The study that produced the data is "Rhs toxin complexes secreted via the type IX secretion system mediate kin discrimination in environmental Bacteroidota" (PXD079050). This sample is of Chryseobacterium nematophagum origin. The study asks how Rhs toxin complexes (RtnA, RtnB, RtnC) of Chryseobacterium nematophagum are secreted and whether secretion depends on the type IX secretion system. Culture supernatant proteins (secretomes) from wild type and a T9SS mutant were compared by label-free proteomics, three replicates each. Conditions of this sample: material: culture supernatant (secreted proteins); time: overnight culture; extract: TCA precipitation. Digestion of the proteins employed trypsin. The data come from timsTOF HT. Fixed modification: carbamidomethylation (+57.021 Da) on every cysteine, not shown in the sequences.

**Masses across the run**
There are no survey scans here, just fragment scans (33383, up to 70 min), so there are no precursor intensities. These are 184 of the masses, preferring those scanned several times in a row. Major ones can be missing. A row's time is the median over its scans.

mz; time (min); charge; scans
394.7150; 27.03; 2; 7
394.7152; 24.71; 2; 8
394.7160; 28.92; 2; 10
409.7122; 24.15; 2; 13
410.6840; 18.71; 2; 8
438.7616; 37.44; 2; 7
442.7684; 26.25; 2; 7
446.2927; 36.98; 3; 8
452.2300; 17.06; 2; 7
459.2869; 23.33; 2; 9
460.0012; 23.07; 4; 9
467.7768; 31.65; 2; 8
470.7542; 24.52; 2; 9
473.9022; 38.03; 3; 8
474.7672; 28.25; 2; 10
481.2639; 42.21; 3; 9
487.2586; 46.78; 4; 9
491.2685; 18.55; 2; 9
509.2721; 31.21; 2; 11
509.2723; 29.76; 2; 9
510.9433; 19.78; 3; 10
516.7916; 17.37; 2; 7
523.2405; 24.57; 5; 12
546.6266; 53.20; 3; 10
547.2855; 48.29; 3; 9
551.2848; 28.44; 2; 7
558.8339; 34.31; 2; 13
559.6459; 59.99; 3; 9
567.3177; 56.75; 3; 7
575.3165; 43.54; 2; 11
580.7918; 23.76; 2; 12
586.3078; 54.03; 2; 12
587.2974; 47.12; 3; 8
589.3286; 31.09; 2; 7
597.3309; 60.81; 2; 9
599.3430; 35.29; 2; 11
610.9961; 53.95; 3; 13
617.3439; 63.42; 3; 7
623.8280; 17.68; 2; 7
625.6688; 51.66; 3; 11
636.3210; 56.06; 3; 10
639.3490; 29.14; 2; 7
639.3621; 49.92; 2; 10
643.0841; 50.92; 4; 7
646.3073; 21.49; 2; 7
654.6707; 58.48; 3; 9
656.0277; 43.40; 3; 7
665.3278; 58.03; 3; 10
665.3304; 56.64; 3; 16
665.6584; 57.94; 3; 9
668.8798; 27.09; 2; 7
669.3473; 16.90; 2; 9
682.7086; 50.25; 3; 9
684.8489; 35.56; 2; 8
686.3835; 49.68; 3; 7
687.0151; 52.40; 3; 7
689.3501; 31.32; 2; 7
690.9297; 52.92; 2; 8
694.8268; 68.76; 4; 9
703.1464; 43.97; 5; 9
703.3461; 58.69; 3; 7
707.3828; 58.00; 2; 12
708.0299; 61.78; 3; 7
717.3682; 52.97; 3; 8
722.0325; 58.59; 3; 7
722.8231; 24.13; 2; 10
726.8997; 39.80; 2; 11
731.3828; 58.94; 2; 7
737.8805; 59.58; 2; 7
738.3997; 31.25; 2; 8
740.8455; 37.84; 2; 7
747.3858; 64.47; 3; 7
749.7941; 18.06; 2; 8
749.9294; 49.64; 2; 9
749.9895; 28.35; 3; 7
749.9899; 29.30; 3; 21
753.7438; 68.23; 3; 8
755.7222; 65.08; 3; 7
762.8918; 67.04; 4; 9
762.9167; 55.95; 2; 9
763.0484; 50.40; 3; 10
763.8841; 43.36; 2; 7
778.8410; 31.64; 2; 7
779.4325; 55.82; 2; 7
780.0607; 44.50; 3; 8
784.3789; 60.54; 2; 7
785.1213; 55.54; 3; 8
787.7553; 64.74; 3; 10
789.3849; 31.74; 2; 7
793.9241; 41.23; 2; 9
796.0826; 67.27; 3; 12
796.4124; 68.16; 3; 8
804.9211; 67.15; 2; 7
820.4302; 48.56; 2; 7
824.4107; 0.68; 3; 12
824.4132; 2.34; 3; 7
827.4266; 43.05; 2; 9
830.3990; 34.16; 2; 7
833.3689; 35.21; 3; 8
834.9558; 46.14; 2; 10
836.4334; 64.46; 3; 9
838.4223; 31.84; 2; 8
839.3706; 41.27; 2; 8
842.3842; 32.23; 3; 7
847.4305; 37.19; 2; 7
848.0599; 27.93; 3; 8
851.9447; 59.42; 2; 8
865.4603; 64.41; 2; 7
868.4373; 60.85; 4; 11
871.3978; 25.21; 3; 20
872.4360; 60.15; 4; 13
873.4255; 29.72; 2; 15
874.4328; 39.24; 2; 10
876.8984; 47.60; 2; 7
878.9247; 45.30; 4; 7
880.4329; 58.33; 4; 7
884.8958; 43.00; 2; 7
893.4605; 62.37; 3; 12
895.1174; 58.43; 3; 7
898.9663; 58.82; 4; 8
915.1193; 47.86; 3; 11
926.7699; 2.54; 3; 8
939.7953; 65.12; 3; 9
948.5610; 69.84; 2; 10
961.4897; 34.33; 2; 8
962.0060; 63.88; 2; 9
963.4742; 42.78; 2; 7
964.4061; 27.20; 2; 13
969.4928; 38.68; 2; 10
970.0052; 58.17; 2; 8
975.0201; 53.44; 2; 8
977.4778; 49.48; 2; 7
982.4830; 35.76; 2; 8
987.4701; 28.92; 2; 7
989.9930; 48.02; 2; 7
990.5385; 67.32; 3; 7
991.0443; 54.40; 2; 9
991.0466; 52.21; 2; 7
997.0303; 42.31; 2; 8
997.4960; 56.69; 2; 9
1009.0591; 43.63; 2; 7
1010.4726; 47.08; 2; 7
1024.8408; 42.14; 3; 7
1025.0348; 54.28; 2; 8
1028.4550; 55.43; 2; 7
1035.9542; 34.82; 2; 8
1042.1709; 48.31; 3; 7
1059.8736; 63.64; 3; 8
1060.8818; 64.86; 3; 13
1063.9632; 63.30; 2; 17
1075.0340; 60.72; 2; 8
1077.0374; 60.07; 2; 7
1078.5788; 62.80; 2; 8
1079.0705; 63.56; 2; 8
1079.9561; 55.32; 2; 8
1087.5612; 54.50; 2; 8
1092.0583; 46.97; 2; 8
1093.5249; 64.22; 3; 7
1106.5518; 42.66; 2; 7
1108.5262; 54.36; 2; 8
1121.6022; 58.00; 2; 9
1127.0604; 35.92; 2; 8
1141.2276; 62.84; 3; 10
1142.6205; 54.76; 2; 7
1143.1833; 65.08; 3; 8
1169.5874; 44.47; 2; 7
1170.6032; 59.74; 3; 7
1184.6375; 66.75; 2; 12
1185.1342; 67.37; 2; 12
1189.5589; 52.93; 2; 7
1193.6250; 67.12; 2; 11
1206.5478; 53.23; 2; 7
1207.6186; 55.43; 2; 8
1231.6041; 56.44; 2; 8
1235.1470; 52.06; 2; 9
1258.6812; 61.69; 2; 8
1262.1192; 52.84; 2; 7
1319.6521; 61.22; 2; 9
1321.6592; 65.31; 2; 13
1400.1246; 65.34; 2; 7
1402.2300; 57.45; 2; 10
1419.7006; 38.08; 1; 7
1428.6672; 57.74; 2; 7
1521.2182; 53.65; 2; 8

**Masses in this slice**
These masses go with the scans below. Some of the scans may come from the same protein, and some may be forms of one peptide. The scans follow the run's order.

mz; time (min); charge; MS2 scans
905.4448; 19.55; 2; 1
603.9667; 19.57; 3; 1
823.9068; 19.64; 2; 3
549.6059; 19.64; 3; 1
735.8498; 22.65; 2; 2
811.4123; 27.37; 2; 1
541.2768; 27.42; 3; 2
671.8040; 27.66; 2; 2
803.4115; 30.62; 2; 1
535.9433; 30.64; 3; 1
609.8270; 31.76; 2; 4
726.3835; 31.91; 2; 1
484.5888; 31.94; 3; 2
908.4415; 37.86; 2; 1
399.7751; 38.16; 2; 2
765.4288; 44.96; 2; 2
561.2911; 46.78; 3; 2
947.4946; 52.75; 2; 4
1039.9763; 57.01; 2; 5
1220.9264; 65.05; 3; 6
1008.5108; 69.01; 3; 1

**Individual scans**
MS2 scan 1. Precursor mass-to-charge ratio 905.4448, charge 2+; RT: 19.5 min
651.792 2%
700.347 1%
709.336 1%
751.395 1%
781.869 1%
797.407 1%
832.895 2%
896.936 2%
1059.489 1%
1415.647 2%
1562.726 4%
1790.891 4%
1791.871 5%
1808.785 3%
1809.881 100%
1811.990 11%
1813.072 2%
Peptide candidates:
1. SEYKERHENEIFTK (prob. 90%)
Assignments: {"b10++": 651.792, "y6": 751.395, "b12++": 781.869, "y12++": 797.407, "p-NH3++": 896.936, "b8": 1059.489, "b12": 1562.726, "p": 1809.881}

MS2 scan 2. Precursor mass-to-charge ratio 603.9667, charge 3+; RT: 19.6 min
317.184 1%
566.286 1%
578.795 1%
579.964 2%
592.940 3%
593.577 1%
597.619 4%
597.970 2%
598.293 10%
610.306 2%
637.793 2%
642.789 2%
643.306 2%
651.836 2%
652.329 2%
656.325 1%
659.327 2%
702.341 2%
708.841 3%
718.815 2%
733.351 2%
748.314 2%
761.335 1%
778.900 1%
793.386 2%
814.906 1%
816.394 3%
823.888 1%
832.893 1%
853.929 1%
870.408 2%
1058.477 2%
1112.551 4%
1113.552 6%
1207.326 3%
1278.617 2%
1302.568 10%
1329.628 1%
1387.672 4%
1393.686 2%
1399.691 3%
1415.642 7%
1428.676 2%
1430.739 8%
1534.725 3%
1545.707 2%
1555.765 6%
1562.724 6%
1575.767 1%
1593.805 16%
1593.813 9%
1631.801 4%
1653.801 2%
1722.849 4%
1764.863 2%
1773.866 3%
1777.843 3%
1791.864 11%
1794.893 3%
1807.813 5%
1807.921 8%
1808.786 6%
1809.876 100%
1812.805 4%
Peptide candidates:
1. SEYKERHENEIFTK (prob. 99%)
Assignments: {"y9-NH3++": 578.795, "p-NH3+++": 598.293, "b10-H2O++": 642.789, "b6": 793.386, "b10": 1302.568, "y11": 1430.739, "a12": 1534.725, "b12-NH3": 1545.707, "b12": 1562.724, "y12": 1593.805, "y13": 1722.849, "p": 1809.876}

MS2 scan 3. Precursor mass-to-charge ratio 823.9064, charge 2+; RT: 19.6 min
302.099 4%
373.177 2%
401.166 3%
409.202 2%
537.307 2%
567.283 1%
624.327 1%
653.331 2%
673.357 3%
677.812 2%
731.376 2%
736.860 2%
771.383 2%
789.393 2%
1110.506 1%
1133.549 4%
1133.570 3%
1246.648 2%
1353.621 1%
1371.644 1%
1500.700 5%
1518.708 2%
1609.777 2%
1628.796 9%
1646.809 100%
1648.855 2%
Peptide candidates:
1. GEDVISEKHDKDFK (prob. 99%)
Assignments: {"b3": 302.099, "b4": 401.166, "y3": 409.202, "y4": 537.307, "y9++": 567.283, "y11++": 673.357, "y6-H2O": 771.383, "y6": 789.393, "b10": 1110.506, "y9": 1133.549, "y10": 1246.648, "b12": 1353.621, "b13": 1500.700, "p": 1646.809}

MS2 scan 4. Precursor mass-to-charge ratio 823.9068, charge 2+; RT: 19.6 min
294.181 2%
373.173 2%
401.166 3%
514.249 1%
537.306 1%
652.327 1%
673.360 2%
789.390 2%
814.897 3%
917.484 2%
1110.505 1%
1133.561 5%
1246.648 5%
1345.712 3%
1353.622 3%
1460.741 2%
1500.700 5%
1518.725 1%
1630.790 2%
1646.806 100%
The same precursor as scan 3 and at about the same time. Shared peaks include that scan's b10, b12, b13, y4, y6, y9, y10 and y11++.
Peptide candidates:
1. GEDVISEKHDKDFK (prob. 99%)
Assignments: {"y2": 294.181, "a4": 373.173, "b4": 401.166, "b5": 514.249, "y4": 537.306, "y5": 652.327, "y11++": 673.360, "y6": 789.390, "p-H2O++": 814.897, "y7": 917.484, "b10": 1110.505, "y9": 1133.561, "y10": 1246.648, "y11": 1345.712, "b12": 1353.622, "y12": 1460.741, "b13": 1500.700, "p": 1646.806}

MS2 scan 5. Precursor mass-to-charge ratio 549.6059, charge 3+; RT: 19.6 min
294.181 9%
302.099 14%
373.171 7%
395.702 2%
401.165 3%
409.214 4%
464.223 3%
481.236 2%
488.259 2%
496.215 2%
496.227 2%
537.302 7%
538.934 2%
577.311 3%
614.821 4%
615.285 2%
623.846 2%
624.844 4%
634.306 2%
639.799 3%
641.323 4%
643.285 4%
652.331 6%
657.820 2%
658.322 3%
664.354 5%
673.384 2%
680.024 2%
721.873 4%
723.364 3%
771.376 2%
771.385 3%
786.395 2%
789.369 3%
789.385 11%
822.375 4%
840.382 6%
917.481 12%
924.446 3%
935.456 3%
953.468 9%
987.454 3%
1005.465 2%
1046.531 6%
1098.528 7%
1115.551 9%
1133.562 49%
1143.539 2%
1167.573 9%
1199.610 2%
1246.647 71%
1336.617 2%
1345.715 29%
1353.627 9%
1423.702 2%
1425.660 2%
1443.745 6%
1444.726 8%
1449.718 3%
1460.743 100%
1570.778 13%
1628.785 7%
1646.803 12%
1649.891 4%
The same neutral mass as scan 3, at another charge and at about the same time. Recurring here: scan 3's b3, b4, b12, y4, y6, y9 and y10.
Peptide candidates:
1. GEDVISEKHDKDFK (prob. 99%)
Assignments: {"y2": 294.181, "b3": 302.099, "a4": 373.171, "b4": 401.165, "y3": 409.214, "internal HDKD": 496.215, "y4": 537.302, "y10-H2O++": 614.821, "y5": 652.331, "y11-H2O++": 664.354, "y12-H2O++": 721.873, "y6-H2O": 771.376, "y13-H2O++": 786.395, "y6": 789.385, "y7": 917.481, "y8": 1046.531, "y9-H2O": 1115.551, "y9": 1133.562, "y10": 1246.647, "b12-NH3": 1336.617, "y11": 1345.715, "b12": 1353.627, "y12": 1460.743, "p": 1646.803}

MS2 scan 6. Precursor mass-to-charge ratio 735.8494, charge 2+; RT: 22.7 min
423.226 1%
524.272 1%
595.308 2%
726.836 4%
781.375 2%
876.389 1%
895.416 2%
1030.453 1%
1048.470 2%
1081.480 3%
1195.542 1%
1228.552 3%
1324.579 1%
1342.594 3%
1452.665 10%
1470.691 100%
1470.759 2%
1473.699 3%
Peptide candidates:
1. KNFGENGEATFEK (prob. 99%)
Assignments: {"y3": 423.226, "y4": 524.272, "y5": 595.308, "p-H2O++": 726.836, "y7": 781.375, "b8": 876.389, "y8": 895.416, "b10-H2O": 1030.453, "b10": 1048.470, "y10": 1081.480, "b11": 1195.542, "y11": 1228.552, "b12": 1324.579, "y12": 1342.594, "p": 1470.691}

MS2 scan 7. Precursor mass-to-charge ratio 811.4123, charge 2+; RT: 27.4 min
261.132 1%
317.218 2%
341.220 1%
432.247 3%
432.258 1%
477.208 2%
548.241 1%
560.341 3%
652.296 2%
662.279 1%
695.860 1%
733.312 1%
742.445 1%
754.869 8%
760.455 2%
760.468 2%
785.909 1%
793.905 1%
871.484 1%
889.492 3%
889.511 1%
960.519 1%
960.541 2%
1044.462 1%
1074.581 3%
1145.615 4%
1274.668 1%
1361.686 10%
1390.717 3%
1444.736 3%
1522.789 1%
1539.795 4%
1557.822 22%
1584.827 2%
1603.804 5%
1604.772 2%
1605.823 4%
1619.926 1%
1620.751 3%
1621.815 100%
Peptide candidates:
1. IM[+15.9949]SEANAESIKDLGK (prob. 99%)
Assignments: {"y3": 317.218, "y4": 432.247, "b4": 477.208, "b5": 548.241, "y5": 560.341, "b6": 662.279, "b7": 733.312, "y7-H2O": 742.445, "y14++": 754.869, "y7": 760.455, "y8-H2O": 871.484, "y8": 889.492, "y9": 960.541, "b10-H2O": 1044.462, "y10": 1074.581, "y11": 1145.615, "y12": 1274.668, "y13": 1361.686, "y14-CH4SO": 1444.736, "p": 1621.815}

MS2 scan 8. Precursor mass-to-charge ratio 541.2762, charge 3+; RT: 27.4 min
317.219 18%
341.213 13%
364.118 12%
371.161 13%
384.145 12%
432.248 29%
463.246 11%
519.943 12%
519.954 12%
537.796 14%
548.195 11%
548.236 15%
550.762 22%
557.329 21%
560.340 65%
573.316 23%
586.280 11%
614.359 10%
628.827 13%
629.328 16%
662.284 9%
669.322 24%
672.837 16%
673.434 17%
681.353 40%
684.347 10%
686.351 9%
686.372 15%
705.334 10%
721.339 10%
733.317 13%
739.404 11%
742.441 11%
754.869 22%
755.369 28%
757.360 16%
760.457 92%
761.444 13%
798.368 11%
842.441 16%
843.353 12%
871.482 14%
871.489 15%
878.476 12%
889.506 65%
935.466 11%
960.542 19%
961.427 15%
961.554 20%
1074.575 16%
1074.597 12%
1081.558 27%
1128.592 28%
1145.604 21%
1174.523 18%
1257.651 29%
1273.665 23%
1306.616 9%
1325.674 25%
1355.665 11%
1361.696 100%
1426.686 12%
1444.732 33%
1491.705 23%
The same neutral mass as scan 7, in a different charge state and at about the same time. The peaks in common include scan 7's y5, y7, y8, y9, y10, y11, y13 and y14++.
Peptide candidates:
1. IM[+15.9949]SEANAESIKDLGK (prob. 99%)
Assignments: {"y3": 317.219, "internal M[+15.9949]SE": 364.118, "y4": 432.248, "p-CH4SO+++": 519.943, "y10++": 537.796, "b5": 548.236, "y5": 560.340, "y11++": 573.316, "y12-H2O++": 628.827, "y12-NH3++": 629.328, "b6": 662.284, "b7-CH4SO": 669.322, "y13-NH3++": 672.837, "y6": 673.434, "y13++": 681.353, "b7": 733.317, "y7-H2O": 742.441, "y14++": 754.869, "y14++ 13C": 755.369, "y7": 760.457, "b8-CH4SO": 798.368, "y8-H2O": 871.489, "y8": 889.506, "y9": 960.542, "y10": 1074.575, "y11-NH3": 1128.592, "y11": 1145.604, "y12-NH3": 1257.651, "y13": 1361.696, "y14-CH4SO": 1444.732, "y14-NH3": 1491.705}

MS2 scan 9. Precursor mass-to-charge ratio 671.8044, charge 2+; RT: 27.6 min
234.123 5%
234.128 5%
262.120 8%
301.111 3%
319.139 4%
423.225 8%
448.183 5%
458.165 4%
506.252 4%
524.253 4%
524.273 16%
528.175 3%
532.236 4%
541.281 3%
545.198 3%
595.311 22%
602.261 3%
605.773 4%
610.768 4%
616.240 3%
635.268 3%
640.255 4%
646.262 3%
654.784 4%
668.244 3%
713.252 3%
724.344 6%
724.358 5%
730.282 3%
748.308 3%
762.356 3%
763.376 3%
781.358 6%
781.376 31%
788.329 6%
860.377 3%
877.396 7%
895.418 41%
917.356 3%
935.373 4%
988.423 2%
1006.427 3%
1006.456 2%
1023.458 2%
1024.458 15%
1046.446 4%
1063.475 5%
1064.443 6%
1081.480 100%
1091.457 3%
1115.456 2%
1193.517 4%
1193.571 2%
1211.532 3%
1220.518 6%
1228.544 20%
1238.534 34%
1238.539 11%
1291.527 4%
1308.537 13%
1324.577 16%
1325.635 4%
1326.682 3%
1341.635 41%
Compared with scan 6, this peptide measures about 128.09 Da lighter. Recurring here: scan 6's y3, y4, y5, y7, y8, y10 and y11.
Peptide candidates:
1. NFGENGEATFEK (prob. 99%)
Assignments: {"a2": 234.123, "b2": 262.120, "b3": 319.139, "y3": 423.225, "b4": 448.183, "y4": 524.273, "y10-H2O++": 532.236, "b5-NH3": 545.198, "y5": 595.311, "y11-H2O++": 605.773, "y6": 724.344, "b7-H2O": 730.282, "y7": 781.376, "y8-H2O": 877.396, "y8": 895.418, "y9-H2O": 1006.456, "y9": 1024.458, "y10-H2O": 1063.475, "y10-NH3": 1064.443, "y10": 1081.480, "y11-NH3": 1211.532, "y11": 1228.544}

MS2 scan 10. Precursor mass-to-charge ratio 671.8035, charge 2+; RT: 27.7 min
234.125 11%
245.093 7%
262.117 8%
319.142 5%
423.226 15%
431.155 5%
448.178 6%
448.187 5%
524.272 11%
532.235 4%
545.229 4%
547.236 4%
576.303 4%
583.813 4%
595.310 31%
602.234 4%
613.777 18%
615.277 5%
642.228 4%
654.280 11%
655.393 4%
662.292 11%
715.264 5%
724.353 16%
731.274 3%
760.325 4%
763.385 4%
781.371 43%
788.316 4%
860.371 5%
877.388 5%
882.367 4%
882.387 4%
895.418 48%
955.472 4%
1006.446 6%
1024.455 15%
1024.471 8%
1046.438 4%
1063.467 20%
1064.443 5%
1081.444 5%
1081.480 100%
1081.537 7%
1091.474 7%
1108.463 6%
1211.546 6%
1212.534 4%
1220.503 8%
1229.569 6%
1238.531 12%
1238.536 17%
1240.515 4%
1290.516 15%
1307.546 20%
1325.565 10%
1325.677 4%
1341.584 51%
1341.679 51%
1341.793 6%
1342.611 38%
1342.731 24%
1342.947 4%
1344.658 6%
The same precursor as scan 9 and at about the same time. Recurring here: that scan's y3, y4, y5, y6, y7, y8, y9 and y10.
Peptide candidates:
1. NFGENGEATFEK (prob. 99%)
Assignments: {"a2": 234.125, "b2-NH3": 245.093, "b2": 262.117, "b3": 319.142, "y3": 423.226, "b4-NH3": 431.155, "b4": 448.187, "y4": 524.272, "y10-H2O++": 532.235, "y5": 595.310, "y6": 724.353, "b7-NH3": 731.274, "y7": 781.371, "y8": 895.418, "y9-H2O": 1006.446, "y9": 1024.455, "y10-H2O": 1063.467, "y10-NH3": 1064.443, "y10": 1081.480, "y11-NH3": 1211.546}

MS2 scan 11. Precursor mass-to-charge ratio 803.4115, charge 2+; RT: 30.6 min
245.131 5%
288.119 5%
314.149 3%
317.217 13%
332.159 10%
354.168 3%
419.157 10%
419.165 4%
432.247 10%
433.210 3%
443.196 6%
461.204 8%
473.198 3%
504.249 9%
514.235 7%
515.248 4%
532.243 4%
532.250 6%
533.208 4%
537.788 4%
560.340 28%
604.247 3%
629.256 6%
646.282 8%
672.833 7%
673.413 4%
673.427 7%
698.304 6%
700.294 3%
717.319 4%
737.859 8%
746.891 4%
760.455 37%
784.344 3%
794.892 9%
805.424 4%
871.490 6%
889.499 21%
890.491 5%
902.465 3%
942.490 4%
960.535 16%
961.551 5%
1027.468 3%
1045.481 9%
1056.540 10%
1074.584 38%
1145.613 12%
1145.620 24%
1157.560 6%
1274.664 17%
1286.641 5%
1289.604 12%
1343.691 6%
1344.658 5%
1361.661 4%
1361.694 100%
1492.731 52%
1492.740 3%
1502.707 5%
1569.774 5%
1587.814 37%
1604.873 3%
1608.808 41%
Relative to scan 8, the neutral mass is about 16.00 Da lighter. The peaks in common include scan 8's y6, y7, y8, y9, y10, y10++, y11 and y13. Moved by the same mass: that scan's b5 to 532.243, b6 to 646.282, b7 to 717.319.
Peptide candidates:
1. IMSEANAESIKDLGK (prob. 99%)
Assignments: {"b2": 245.131, "internal SEA": 288.119, "b3-H2O": 314.149, "y3": 317.217, "b3": 332.159, "internal MSEA": 419.157, "y4": 432.247, "a4": 433.210, "b4-H2O": 443.196, "b4": 461.204, "a5": 504.249, "b5-H2O": 514.235, "b5": 532.243, "y10++": 537.788, "y5": 560.340, "b6-NH3": 629.256, "b6": 646.282, "y13-NH3++": 672.833, "y6": 673.427, "b7-NH3": 700.294, "b7": 717.319, "y14-H2O++": 737.859, "y7": 760.455, "p-NH3++": 794.892, "y8-H2O": 871.490, "y8": 889.499, "y9": 960.535, "y10": 1074.584, "y11": 1145.613, "b11-NH3": 1157.560, "y12": 1274.664, "b12": 1289.604, "y13-H2O": 1343.691, "y13-NH3": 1344.658, "y13": 1361.694, "y14": 1492.731}

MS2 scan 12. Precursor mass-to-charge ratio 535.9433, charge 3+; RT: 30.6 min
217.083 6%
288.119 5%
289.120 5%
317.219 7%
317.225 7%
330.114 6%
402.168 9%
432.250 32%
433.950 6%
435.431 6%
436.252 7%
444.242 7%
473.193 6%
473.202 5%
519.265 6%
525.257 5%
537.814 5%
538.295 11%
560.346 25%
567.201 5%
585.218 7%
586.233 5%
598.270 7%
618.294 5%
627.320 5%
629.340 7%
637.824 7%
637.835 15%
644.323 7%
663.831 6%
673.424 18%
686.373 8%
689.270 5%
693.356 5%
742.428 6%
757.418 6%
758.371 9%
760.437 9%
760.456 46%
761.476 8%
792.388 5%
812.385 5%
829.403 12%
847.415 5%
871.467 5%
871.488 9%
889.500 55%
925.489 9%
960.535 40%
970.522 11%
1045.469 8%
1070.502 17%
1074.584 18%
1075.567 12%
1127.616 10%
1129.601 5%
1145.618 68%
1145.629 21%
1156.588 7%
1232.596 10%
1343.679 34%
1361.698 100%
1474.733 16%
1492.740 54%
The same neutral mass as scan 11, at another charge and at about the same time. The peaks in common include that scan's y6, y7, y8, y9, y10, y11, y13 and y14.
Peptide candidates:
1. IMSEANAESIKDLGK (prob. 99%)
Assignments: {"internal SE": 217.083, "internal SEA": 288.119, "y3": 317.219, "y4": 432.250, "y8-H2O++": 436.252, "y5": 560.346, "y12++": 637.835, "y6": 673.424, "y7": 760.456, "y8-H2O": 871.488, "y8": 889.500, "y9": 960.535, "y10": 1074.584, "y11-H2O": 1127.616, "y11": 1145.618, "y13-H2O": 1343.679, "y13": 1361.698, "y14-H2O": 1474.733, "y14": 1492.740}

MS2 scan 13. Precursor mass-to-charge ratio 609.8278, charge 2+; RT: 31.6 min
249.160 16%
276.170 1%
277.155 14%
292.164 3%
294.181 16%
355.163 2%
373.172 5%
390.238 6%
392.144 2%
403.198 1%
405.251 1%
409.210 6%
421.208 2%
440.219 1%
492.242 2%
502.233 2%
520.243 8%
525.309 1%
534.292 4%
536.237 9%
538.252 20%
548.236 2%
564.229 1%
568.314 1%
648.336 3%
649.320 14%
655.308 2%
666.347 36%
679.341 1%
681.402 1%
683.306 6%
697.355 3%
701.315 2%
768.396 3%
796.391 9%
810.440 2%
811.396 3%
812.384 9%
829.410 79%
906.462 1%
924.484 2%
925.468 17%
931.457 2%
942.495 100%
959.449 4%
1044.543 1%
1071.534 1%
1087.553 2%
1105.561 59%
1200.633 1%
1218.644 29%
Peptide candidates:
1. IYLYKEDFK (prob. 99%)
Assignments: {"a2": 249.160, "y2-H2O": 276.170, "b2": 277.155, "internal YK": 292.164, "y2": 294.181, "internal KED-H2O": 355.163, "internal KED": 373.172, "b3": 390.238, "internal EDF": 392.144, "internal YKE-H2O": 403.198, "internal LYK": 405.251, "y3": 409.210, "internal YKE": 421.208, "internal YLY": 440.219, "y4-H2O": 520.243, "internal LYKE": 534.292, "internal YKED": 536.237, "y4": 538.252, "internal YLYK": 568.314, "y5-H2O": 648.336, "y5-NH3": 649.320, "y5": 666.347, "b5": 681.402, "b6": 810.440, "y6-H2O": 811.396, "y6-NH3": 812.384, "y6": 829.410, "y7-H2O": 924.484, "b7": 925.468, "y7": 942.495, "y8-H2O": 1087.553, "y8": 1105.561, "p": 1218.644}

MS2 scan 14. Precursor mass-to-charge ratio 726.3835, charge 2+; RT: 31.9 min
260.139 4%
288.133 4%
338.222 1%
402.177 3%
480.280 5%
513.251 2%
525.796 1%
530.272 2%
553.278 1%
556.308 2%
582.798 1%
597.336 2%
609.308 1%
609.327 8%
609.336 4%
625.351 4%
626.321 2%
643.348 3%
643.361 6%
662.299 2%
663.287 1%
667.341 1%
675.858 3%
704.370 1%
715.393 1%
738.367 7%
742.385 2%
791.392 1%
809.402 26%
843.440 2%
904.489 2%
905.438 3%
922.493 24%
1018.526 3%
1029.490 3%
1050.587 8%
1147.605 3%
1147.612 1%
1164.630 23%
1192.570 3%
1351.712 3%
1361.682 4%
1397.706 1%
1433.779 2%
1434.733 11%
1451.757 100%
Peptide candidates:
1. TWNKLAEEGYIK (prob. 99%)
Assignments: {"a2": 260.139, "b2": 288.133, "b3": 402.177, "y4": 480.280, "b4-NH3": 513.251, "y9++": 525.796, "b4": 530.272, "y5": 609.327, "b5-H2O": 625.351, "b5-NH3": 626.321, "b5": 643.361, "y11-NH3++": 667.341, "y11++": 675.858, "y6": 738.367, "y7-H2O": 791.392, "y7": 809.402, "b7": 843.440, "y8-H2O": 904.489, "y8": 922.493, "b9": 1029.490, "y9": 1050.587, "y10-NH3": 1147.605, "y10": 1164.630, "b10": 1192.570, "p": 1451.757}

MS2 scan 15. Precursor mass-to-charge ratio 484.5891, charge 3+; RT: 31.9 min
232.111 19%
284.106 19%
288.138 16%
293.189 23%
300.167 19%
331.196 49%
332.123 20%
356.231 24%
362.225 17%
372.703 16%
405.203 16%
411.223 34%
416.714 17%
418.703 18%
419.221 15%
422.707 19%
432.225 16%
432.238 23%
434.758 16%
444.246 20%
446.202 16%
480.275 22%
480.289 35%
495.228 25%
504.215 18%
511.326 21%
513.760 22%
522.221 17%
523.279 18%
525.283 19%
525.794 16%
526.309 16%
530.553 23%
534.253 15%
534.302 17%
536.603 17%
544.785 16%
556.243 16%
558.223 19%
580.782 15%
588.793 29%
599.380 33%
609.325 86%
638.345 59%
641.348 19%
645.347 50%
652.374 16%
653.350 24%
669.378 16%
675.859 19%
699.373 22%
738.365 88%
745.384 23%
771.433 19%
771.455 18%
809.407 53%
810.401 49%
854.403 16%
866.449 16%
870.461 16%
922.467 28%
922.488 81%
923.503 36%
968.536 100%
Same neutral mass as scan 14, at another charge and at about the same time. Shared peaks include scan 14's b2, y4, y5, y6, y7, y8, y9++ and y11++.
Peptide candidates:
1. TWNKLAEEGYIK (prob. 99%)
Assignments: {"b2": 288.138, "internal NKL": 356.231, "y7++": 405.203, "y4": 480.275, "y9++": 525.794, "y5": 609.325, "y11++": 675.859, "y6": 738.365, "y7": 809.407, "y8": 922.488}

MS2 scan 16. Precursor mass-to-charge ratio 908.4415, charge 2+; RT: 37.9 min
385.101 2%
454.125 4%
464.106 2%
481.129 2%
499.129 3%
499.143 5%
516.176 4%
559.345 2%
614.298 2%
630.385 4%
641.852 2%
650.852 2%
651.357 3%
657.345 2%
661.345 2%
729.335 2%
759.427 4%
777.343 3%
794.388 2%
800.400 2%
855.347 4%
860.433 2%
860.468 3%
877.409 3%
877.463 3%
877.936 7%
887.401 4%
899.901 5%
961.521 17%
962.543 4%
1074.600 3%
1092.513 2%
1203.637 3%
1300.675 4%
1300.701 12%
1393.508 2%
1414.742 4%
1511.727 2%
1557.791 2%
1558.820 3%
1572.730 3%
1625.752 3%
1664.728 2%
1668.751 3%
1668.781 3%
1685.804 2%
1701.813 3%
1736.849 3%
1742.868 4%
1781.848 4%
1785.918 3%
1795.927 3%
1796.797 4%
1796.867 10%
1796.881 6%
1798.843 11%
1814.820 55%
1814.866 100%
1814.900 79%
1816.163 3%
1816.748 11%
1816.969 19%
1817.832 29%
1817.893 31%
Peptide candidates:
1. DGNDNPEITTEAGLIEK (prob. 90%)
Assignments: {"b4-NH3": 385.101, "b5-NH3": 499.143, "b5": 516.176, "y5": 559.345, "y6": 630.385, "y12-H2O++": 641.852, "y12++": 650.852, "y12++ 13C": 651.357, "y7": 759.427, "b8": 855.347, "y8": 860.468, "y9": 961.521, "y10": 1074.600, "y11": 1203.637, "y12": 1300.701, "y13": 1414.742}

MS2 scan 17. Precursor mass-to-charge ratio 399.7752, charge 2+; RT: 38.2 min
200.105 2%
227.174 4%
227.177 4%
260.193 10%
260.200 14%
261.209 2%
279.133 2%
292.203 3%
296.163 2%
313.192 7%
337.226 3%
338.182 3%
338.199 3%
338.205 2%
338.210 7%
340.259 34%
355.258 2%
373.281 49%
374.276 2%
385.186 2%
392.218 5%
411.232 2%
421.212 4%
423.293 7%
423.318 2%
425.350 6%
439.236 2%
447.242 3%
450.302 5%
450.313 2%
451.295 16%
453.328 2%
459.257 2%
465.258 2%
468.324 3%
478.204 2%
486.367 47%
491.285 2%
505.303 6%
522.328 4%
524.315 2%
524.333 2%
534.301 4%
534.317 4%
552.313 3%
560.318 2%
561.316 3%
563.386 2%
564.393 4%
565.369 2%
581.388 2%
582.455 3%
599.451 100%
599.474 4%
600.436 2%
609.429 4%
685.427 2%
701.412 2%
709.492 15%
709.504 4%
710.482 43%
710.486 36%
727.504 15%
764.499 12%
Peptide candidates:
1. AQILLLK (prob. 75%)
Assignments: {"b2": 200.105, "internal IL": 227.177, "y2": 260.200, "b3-NH3": 296.163, "b3": 313.192, "internal ILL": 340.259, "y3": 373.281, "y4": 486.367, "b5-NH3": 522.328, "y5": 599.451, "y6-NH3": 710.482, "y6": 727.504}

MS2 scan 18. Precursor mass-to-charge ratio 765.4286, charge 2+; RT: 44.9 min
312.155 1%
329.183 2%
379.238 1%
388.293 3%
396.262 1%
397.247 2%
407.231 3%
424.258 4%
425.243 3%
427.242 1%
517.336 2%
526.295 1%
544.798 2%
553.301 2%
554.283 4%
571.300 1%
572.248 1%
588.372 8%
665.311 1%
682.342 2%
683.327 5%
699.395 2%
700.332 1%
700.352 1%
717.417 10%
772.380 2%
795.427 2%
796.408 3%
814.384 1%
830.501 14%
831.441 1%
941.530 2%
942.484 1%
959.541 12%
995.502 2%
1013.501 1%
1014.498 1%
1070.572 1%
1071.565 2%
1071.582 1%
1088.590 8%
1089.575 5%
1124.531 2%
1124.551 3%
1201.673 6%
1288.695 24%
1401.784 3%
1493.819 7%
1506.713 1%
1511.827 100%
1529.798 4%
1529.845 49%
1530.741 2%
Peptide candidates:
1. QLSIEELEAEIKK (prob. 99%)
Assignments: {"b3-NH3": 312.155, "b3": 329.183, "y3": 388.293, "b4-H2O": 424.258, "b4-NH3": 425.243, "y4": 517.336, "y9++": 544.798, "b5-H2O": 553.301, "b5-NH3": 554.283, "y5": 588.372, "b6-H2O": 682.342, "b6-NH3": 683.327, "b6": 700.352, "y6": 717.417, "b7-H2O": 795.427, "b7-NH3": 796.408, "y7": 830.501, "y8-H2O": 941.530, "b8": 942.484, "y8": 959.541, "b9-H2O": 995.502, "y9-H2O": 1070.572, "y9-NH3": 1071.565, "y9": 1088.590, "b10-H2O": 1124.551, "y10": 1201.673, "y11": 1288.695, "y12": 1401.784, "p": 1529.845}

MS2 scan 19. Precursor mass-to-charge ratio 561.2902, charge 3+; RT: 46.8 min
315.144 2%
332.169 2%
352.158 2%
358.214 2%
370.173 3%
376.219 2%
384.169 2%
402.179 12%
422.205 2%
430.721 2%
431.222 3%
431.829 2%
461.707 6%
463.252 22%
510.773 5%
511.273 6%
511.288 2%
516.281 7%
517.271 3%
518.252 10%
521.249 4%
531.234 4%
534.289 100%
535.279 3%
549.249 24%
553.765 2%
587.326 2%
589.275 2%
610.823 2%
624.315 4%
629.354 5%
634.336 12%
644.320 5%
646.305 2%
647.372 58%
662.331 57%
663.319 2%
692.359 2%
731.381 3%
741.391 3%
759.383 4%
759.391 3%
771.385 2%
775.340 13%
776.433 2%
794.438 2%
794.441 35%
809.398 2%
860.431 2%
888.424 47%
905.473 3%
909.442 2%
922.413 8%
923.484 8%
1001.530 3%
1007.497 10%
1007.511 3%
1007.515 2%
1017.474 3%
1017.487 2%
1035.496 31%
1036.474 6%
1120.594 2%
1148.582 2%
Peptide candidates: unassigned

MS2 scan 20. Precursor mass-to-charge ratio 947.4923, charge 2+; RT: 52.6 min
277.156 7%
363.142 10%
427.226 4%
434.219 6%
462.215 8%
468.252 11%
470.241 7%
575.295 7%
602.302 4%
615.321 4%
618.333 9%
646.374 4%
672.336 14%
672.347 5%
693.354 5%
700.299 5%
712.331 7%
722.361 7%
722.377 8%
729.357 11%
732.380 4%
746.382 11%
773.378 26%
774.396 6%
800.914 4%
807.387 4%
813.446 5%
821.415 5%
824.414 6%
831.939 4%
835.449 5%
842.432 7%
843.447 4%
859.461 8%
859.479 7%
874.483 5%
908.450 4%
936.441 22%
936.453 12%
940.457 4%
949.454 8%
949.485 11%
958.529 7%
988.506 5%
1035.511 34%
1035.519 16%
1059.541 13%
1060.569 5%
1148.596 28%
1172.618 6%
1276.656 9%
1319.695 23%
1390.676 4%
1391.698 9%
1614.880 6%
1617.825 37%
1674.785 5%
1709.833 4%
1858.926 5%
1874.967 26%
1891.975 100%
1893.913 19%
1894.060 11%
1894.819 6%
Peptide candidates:
1. YILNNQIVYTGFSSFK (prob. 99%)
Assignments: {"b2": 277.156, "y4": 468.252, "y5": 615.321, "b5": 618.333, "y6": 672.336, "b6-NH3": 729.357, "b6": 746.382, "y7": 773.378, "y14-NH3++": 800.914, "b7-NH3": 842.432, "b7": 859.461, "y8": 936.441, "b8": 958.529, "y9": 1035.511, "y10": 1148.596, "y11": 1276.656, "y12": 1390.676, "y14": 1617.825}

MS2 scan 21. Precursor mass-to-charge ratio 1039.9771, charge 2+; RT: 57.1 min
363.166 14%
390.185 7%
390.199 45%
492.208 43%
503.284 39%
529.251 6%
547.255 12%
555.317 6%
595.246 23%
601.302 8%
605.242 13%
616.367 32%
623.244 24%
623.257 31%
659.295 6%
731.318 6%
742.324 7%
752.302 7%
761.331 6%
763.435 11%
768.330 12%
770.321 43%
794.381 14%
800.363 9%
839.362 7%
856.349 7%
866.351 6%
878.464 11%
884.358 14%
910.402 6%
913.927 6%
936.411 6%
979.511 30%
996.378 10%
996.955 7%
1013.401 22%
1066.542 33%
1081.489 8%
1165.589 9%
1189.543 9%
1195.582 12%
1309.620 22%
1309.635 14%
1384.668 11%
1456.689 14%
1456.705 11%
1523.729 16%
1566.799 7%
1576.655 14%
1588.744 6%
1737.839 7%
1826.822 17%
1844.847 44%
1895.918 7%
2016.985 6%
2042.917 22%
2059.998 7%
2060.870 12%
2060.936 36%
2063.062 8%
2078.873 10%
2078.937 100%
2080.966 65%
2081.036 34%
Peptide candidates:
1. SFQEMFNESTDFIINEK (prob. 99%)
Assignments: {"b3": 363.166, "y3": 390.199, "b4": 492.208, "y4": 503.284, "b5-H2O": 605.242, "y5": 616.367, "b5": 623.244, "a6": 742.324, "b6-H2O": 752.302, "y6": 763.435, "b6": 770.321, "y13++": 794.381, "b7-H2O": 866.351, "y7": 878.464, "b7": 884.358, "y15-H2O++": 913.927, "y8": 979.511, "b8-NH3": 996.378, "b8": 1013.401, "y9": 1066.542, "y10": 1195.582, "y11": 1309.620, "y12": 1456.689, "b13": 1576.655, "y15-H2O": 1826.822, "y15": 1844.847, "p": 2078.937}

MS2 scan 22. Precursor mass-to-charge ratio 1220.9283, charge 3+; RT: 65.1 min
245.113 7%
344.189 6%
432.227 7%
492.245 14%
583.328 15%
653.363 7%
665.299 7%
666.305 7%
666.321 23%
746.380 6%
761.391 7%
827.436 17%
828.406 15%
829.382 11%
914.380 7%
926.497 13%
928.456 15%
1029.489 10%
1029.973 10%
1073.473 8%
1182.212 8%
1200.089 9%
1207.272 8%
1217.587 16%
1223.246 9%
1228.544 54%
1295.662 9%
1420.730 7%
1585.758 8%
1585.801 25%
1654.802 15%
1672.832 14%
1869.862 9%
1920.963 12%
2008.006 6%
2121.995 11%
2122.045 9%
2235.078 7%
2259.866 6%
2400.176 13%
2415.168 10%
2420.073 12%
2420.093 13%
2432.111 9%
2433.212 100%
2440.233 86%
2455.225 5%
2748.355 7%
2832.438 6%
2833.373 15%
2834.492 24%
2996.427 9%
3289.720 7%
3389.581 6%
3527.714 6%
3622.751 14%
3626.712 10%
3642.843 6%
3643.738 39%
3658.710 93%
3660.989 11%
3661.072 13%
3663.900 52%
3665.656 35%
Peptide candidates:
1. YSGAIGSYDGTGVPTLGGSFTSPIINGYVYSFEQR (prob. 90%)
Assignments: {"y3": 432.227, "b5": 492.245, "y5": 666.321, "y14-NH3++": 828.406, "y6": 829.382, "b9": 914.380, "y7": 928.456, "b13": 1228.544, "y13": 1585.801, "y14-H2O": 1654.802, "y14": 1672.832, "b20-H2O": 1869.862, "y16": 1920.963, "y17": 2008.006, "y19": 2122.045, "y20": 2235.078, "y22-H2O": 2415.168, "y22": 2433.212}

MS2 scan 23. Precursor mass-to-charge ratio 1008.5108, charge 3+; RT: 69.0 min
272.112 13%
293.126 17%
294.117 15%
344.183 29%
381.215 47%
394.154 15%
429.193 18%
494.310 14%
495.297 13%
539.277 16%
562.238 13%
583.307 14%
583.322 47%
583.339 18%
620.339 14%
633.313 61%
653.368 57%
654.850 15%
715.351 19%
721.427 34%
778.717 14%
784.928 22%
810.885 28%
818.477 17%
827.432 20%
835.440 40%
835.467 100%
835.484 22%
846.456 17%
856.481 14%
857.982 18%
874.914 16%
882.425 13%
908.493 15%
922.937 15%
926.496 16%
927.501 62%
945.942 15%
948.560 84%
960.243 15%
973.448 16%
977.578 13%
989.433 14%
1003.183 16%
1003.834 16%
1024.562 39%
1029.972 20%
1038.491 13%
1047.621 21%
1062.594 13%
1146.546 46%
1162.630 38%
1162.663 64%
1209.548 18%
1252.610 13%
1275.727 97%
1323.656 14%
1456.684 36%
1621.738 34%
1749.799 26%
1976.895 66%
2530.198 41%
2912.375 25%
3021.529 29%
Peptide candidates:
1. ALNKPENTYDFYYEIDVLNNLLSFK (prob. 90%)
Assignments: {"y3": 381.215, "b6": 653.368, "y6": 721.427, "y7": 835.467, "b15-NH3++": 922.937, "y8": 948.560, "b17-NH3++": 1029.972, "b17++": 1038.491, "y9": 1047.621, "b10": 1146.546, "y10": 1162.663, "y11": 1275.727, "b12": 1456.684, "b16": 1976.895, "b21": 2530.198}

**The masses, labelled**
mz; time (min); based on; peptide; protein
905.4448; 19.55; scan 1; SEYKERHENEIFTK; DUF3276 family protein (A0A3M7TJG7)
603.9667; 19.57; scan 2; SEYKERHENEIFTK; DUF3276 family protein (A0A3M7TJG7)
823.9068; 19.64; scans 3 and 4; GEDVISEKHDKDFK; DUF3276 family protein (A0A3M7TJG7)
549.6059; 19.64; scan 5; GEDVISEKHDKDFK; DUF3276 family protein (A0A3M7TJG7)
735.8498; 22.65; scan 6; KNFGENGEATFEK; DUF3276 family protein (A0A3M7TJG7)
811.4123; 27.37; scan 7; IM[+15.9949]SEANAESIKDLGK; GatB/YqeY domain-containing protein (A0A3M7TCB7)
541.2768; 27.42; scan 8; IM[+15.9949]SEANAESIKDLGK; GatB/YqeY domain-containing protein (A0A3M7TCB7)
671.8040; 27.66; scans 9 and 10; NFGENGEATFEK; DUF3276 family protein (A0A3M7TJG7)
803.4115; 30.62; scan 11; IMSEANAESIKDLGK; GatB/YqeY domain-containing protein (A0A3M7TCB7)
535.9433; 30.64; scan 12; IMSEANAESIKDLGK; GatB/YqeY domain-containing protein (A0A3M7TCB7)
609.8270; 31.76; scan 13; IYLYKEDFK; DUF3276 family protein (A0A3M7TJG7)
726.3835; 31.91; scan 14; TWNKLAEEGYIK; DUF4237 domain-containing protein (A0A3M7LBH5)
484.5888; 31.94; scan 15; TWNKLAEEGYIK; DUF4237 domain-containing protein (A0A3M7LBH5)
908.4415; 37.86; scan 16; DGNDNPEITTEAGLIEK; Uncharacterized protein (A0A3M7TIA7)
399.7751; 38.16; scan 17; AQILLLK (uncertain); GatB/YqeY domain-containing protein (A0A3M7TCB7), if the peptide is right
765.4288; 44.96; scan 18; QLSIEELEAEIKK; GatB/YqeY domain-containing protein (A0A3M7TCB7)
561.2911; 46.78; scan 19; unknown; -
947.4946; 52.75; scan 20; YILNNQIVYTGFSSFK; Uncharacterized protein (A0A3M7TIA7)
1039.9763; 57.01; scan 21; SFQEMFNESTDFIINEK; DUF3276 family protein (A0A3M7TJG7)
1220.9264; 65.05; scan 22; YSGAIGSYDGTGVPTLGGSFTSPIINGYVYSFEQR; DUF4237 domain-containing protein (A0A3M7LBH5)
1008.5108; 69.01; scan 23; ALNKPENTYDFYYEIDVLNNLLSFK; DUF4237 domain-containing protein (A0A3M7LBH5)

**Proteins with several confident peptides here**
- Scans 1, 2, 3, 4, 5, 6, 9, 10, 13 and 21: 6 peptides of DUF3276 family protein (D1631_17570, A0A3M7TJG7). These scans cover residues 2-15, 45-57 and 60-99 of its 111 residues.
- Scans 7, 8, 11, 12 and 18: 2 peptides of GatB/YqeY domain-containing protein (D1631_03710, A0A3M7TCB7). These scans cover residues 94-121 of its 148 residues. Scan 17 may belong here too.
- Scans 14, 15, 22 and 23: 3 peptides of DUF4237 domain-containing protein (D1632_11045, A0A3M7LBH5). These scans cover residues 113-172 and 206-217 of its 238 residues.
- Scans 16 and 20: 2 peptides of Uncharacterized protein (D1631_15635, A0A3M7TIA7). These scans cover residues 13-28 and 48-64 of its 157 residues.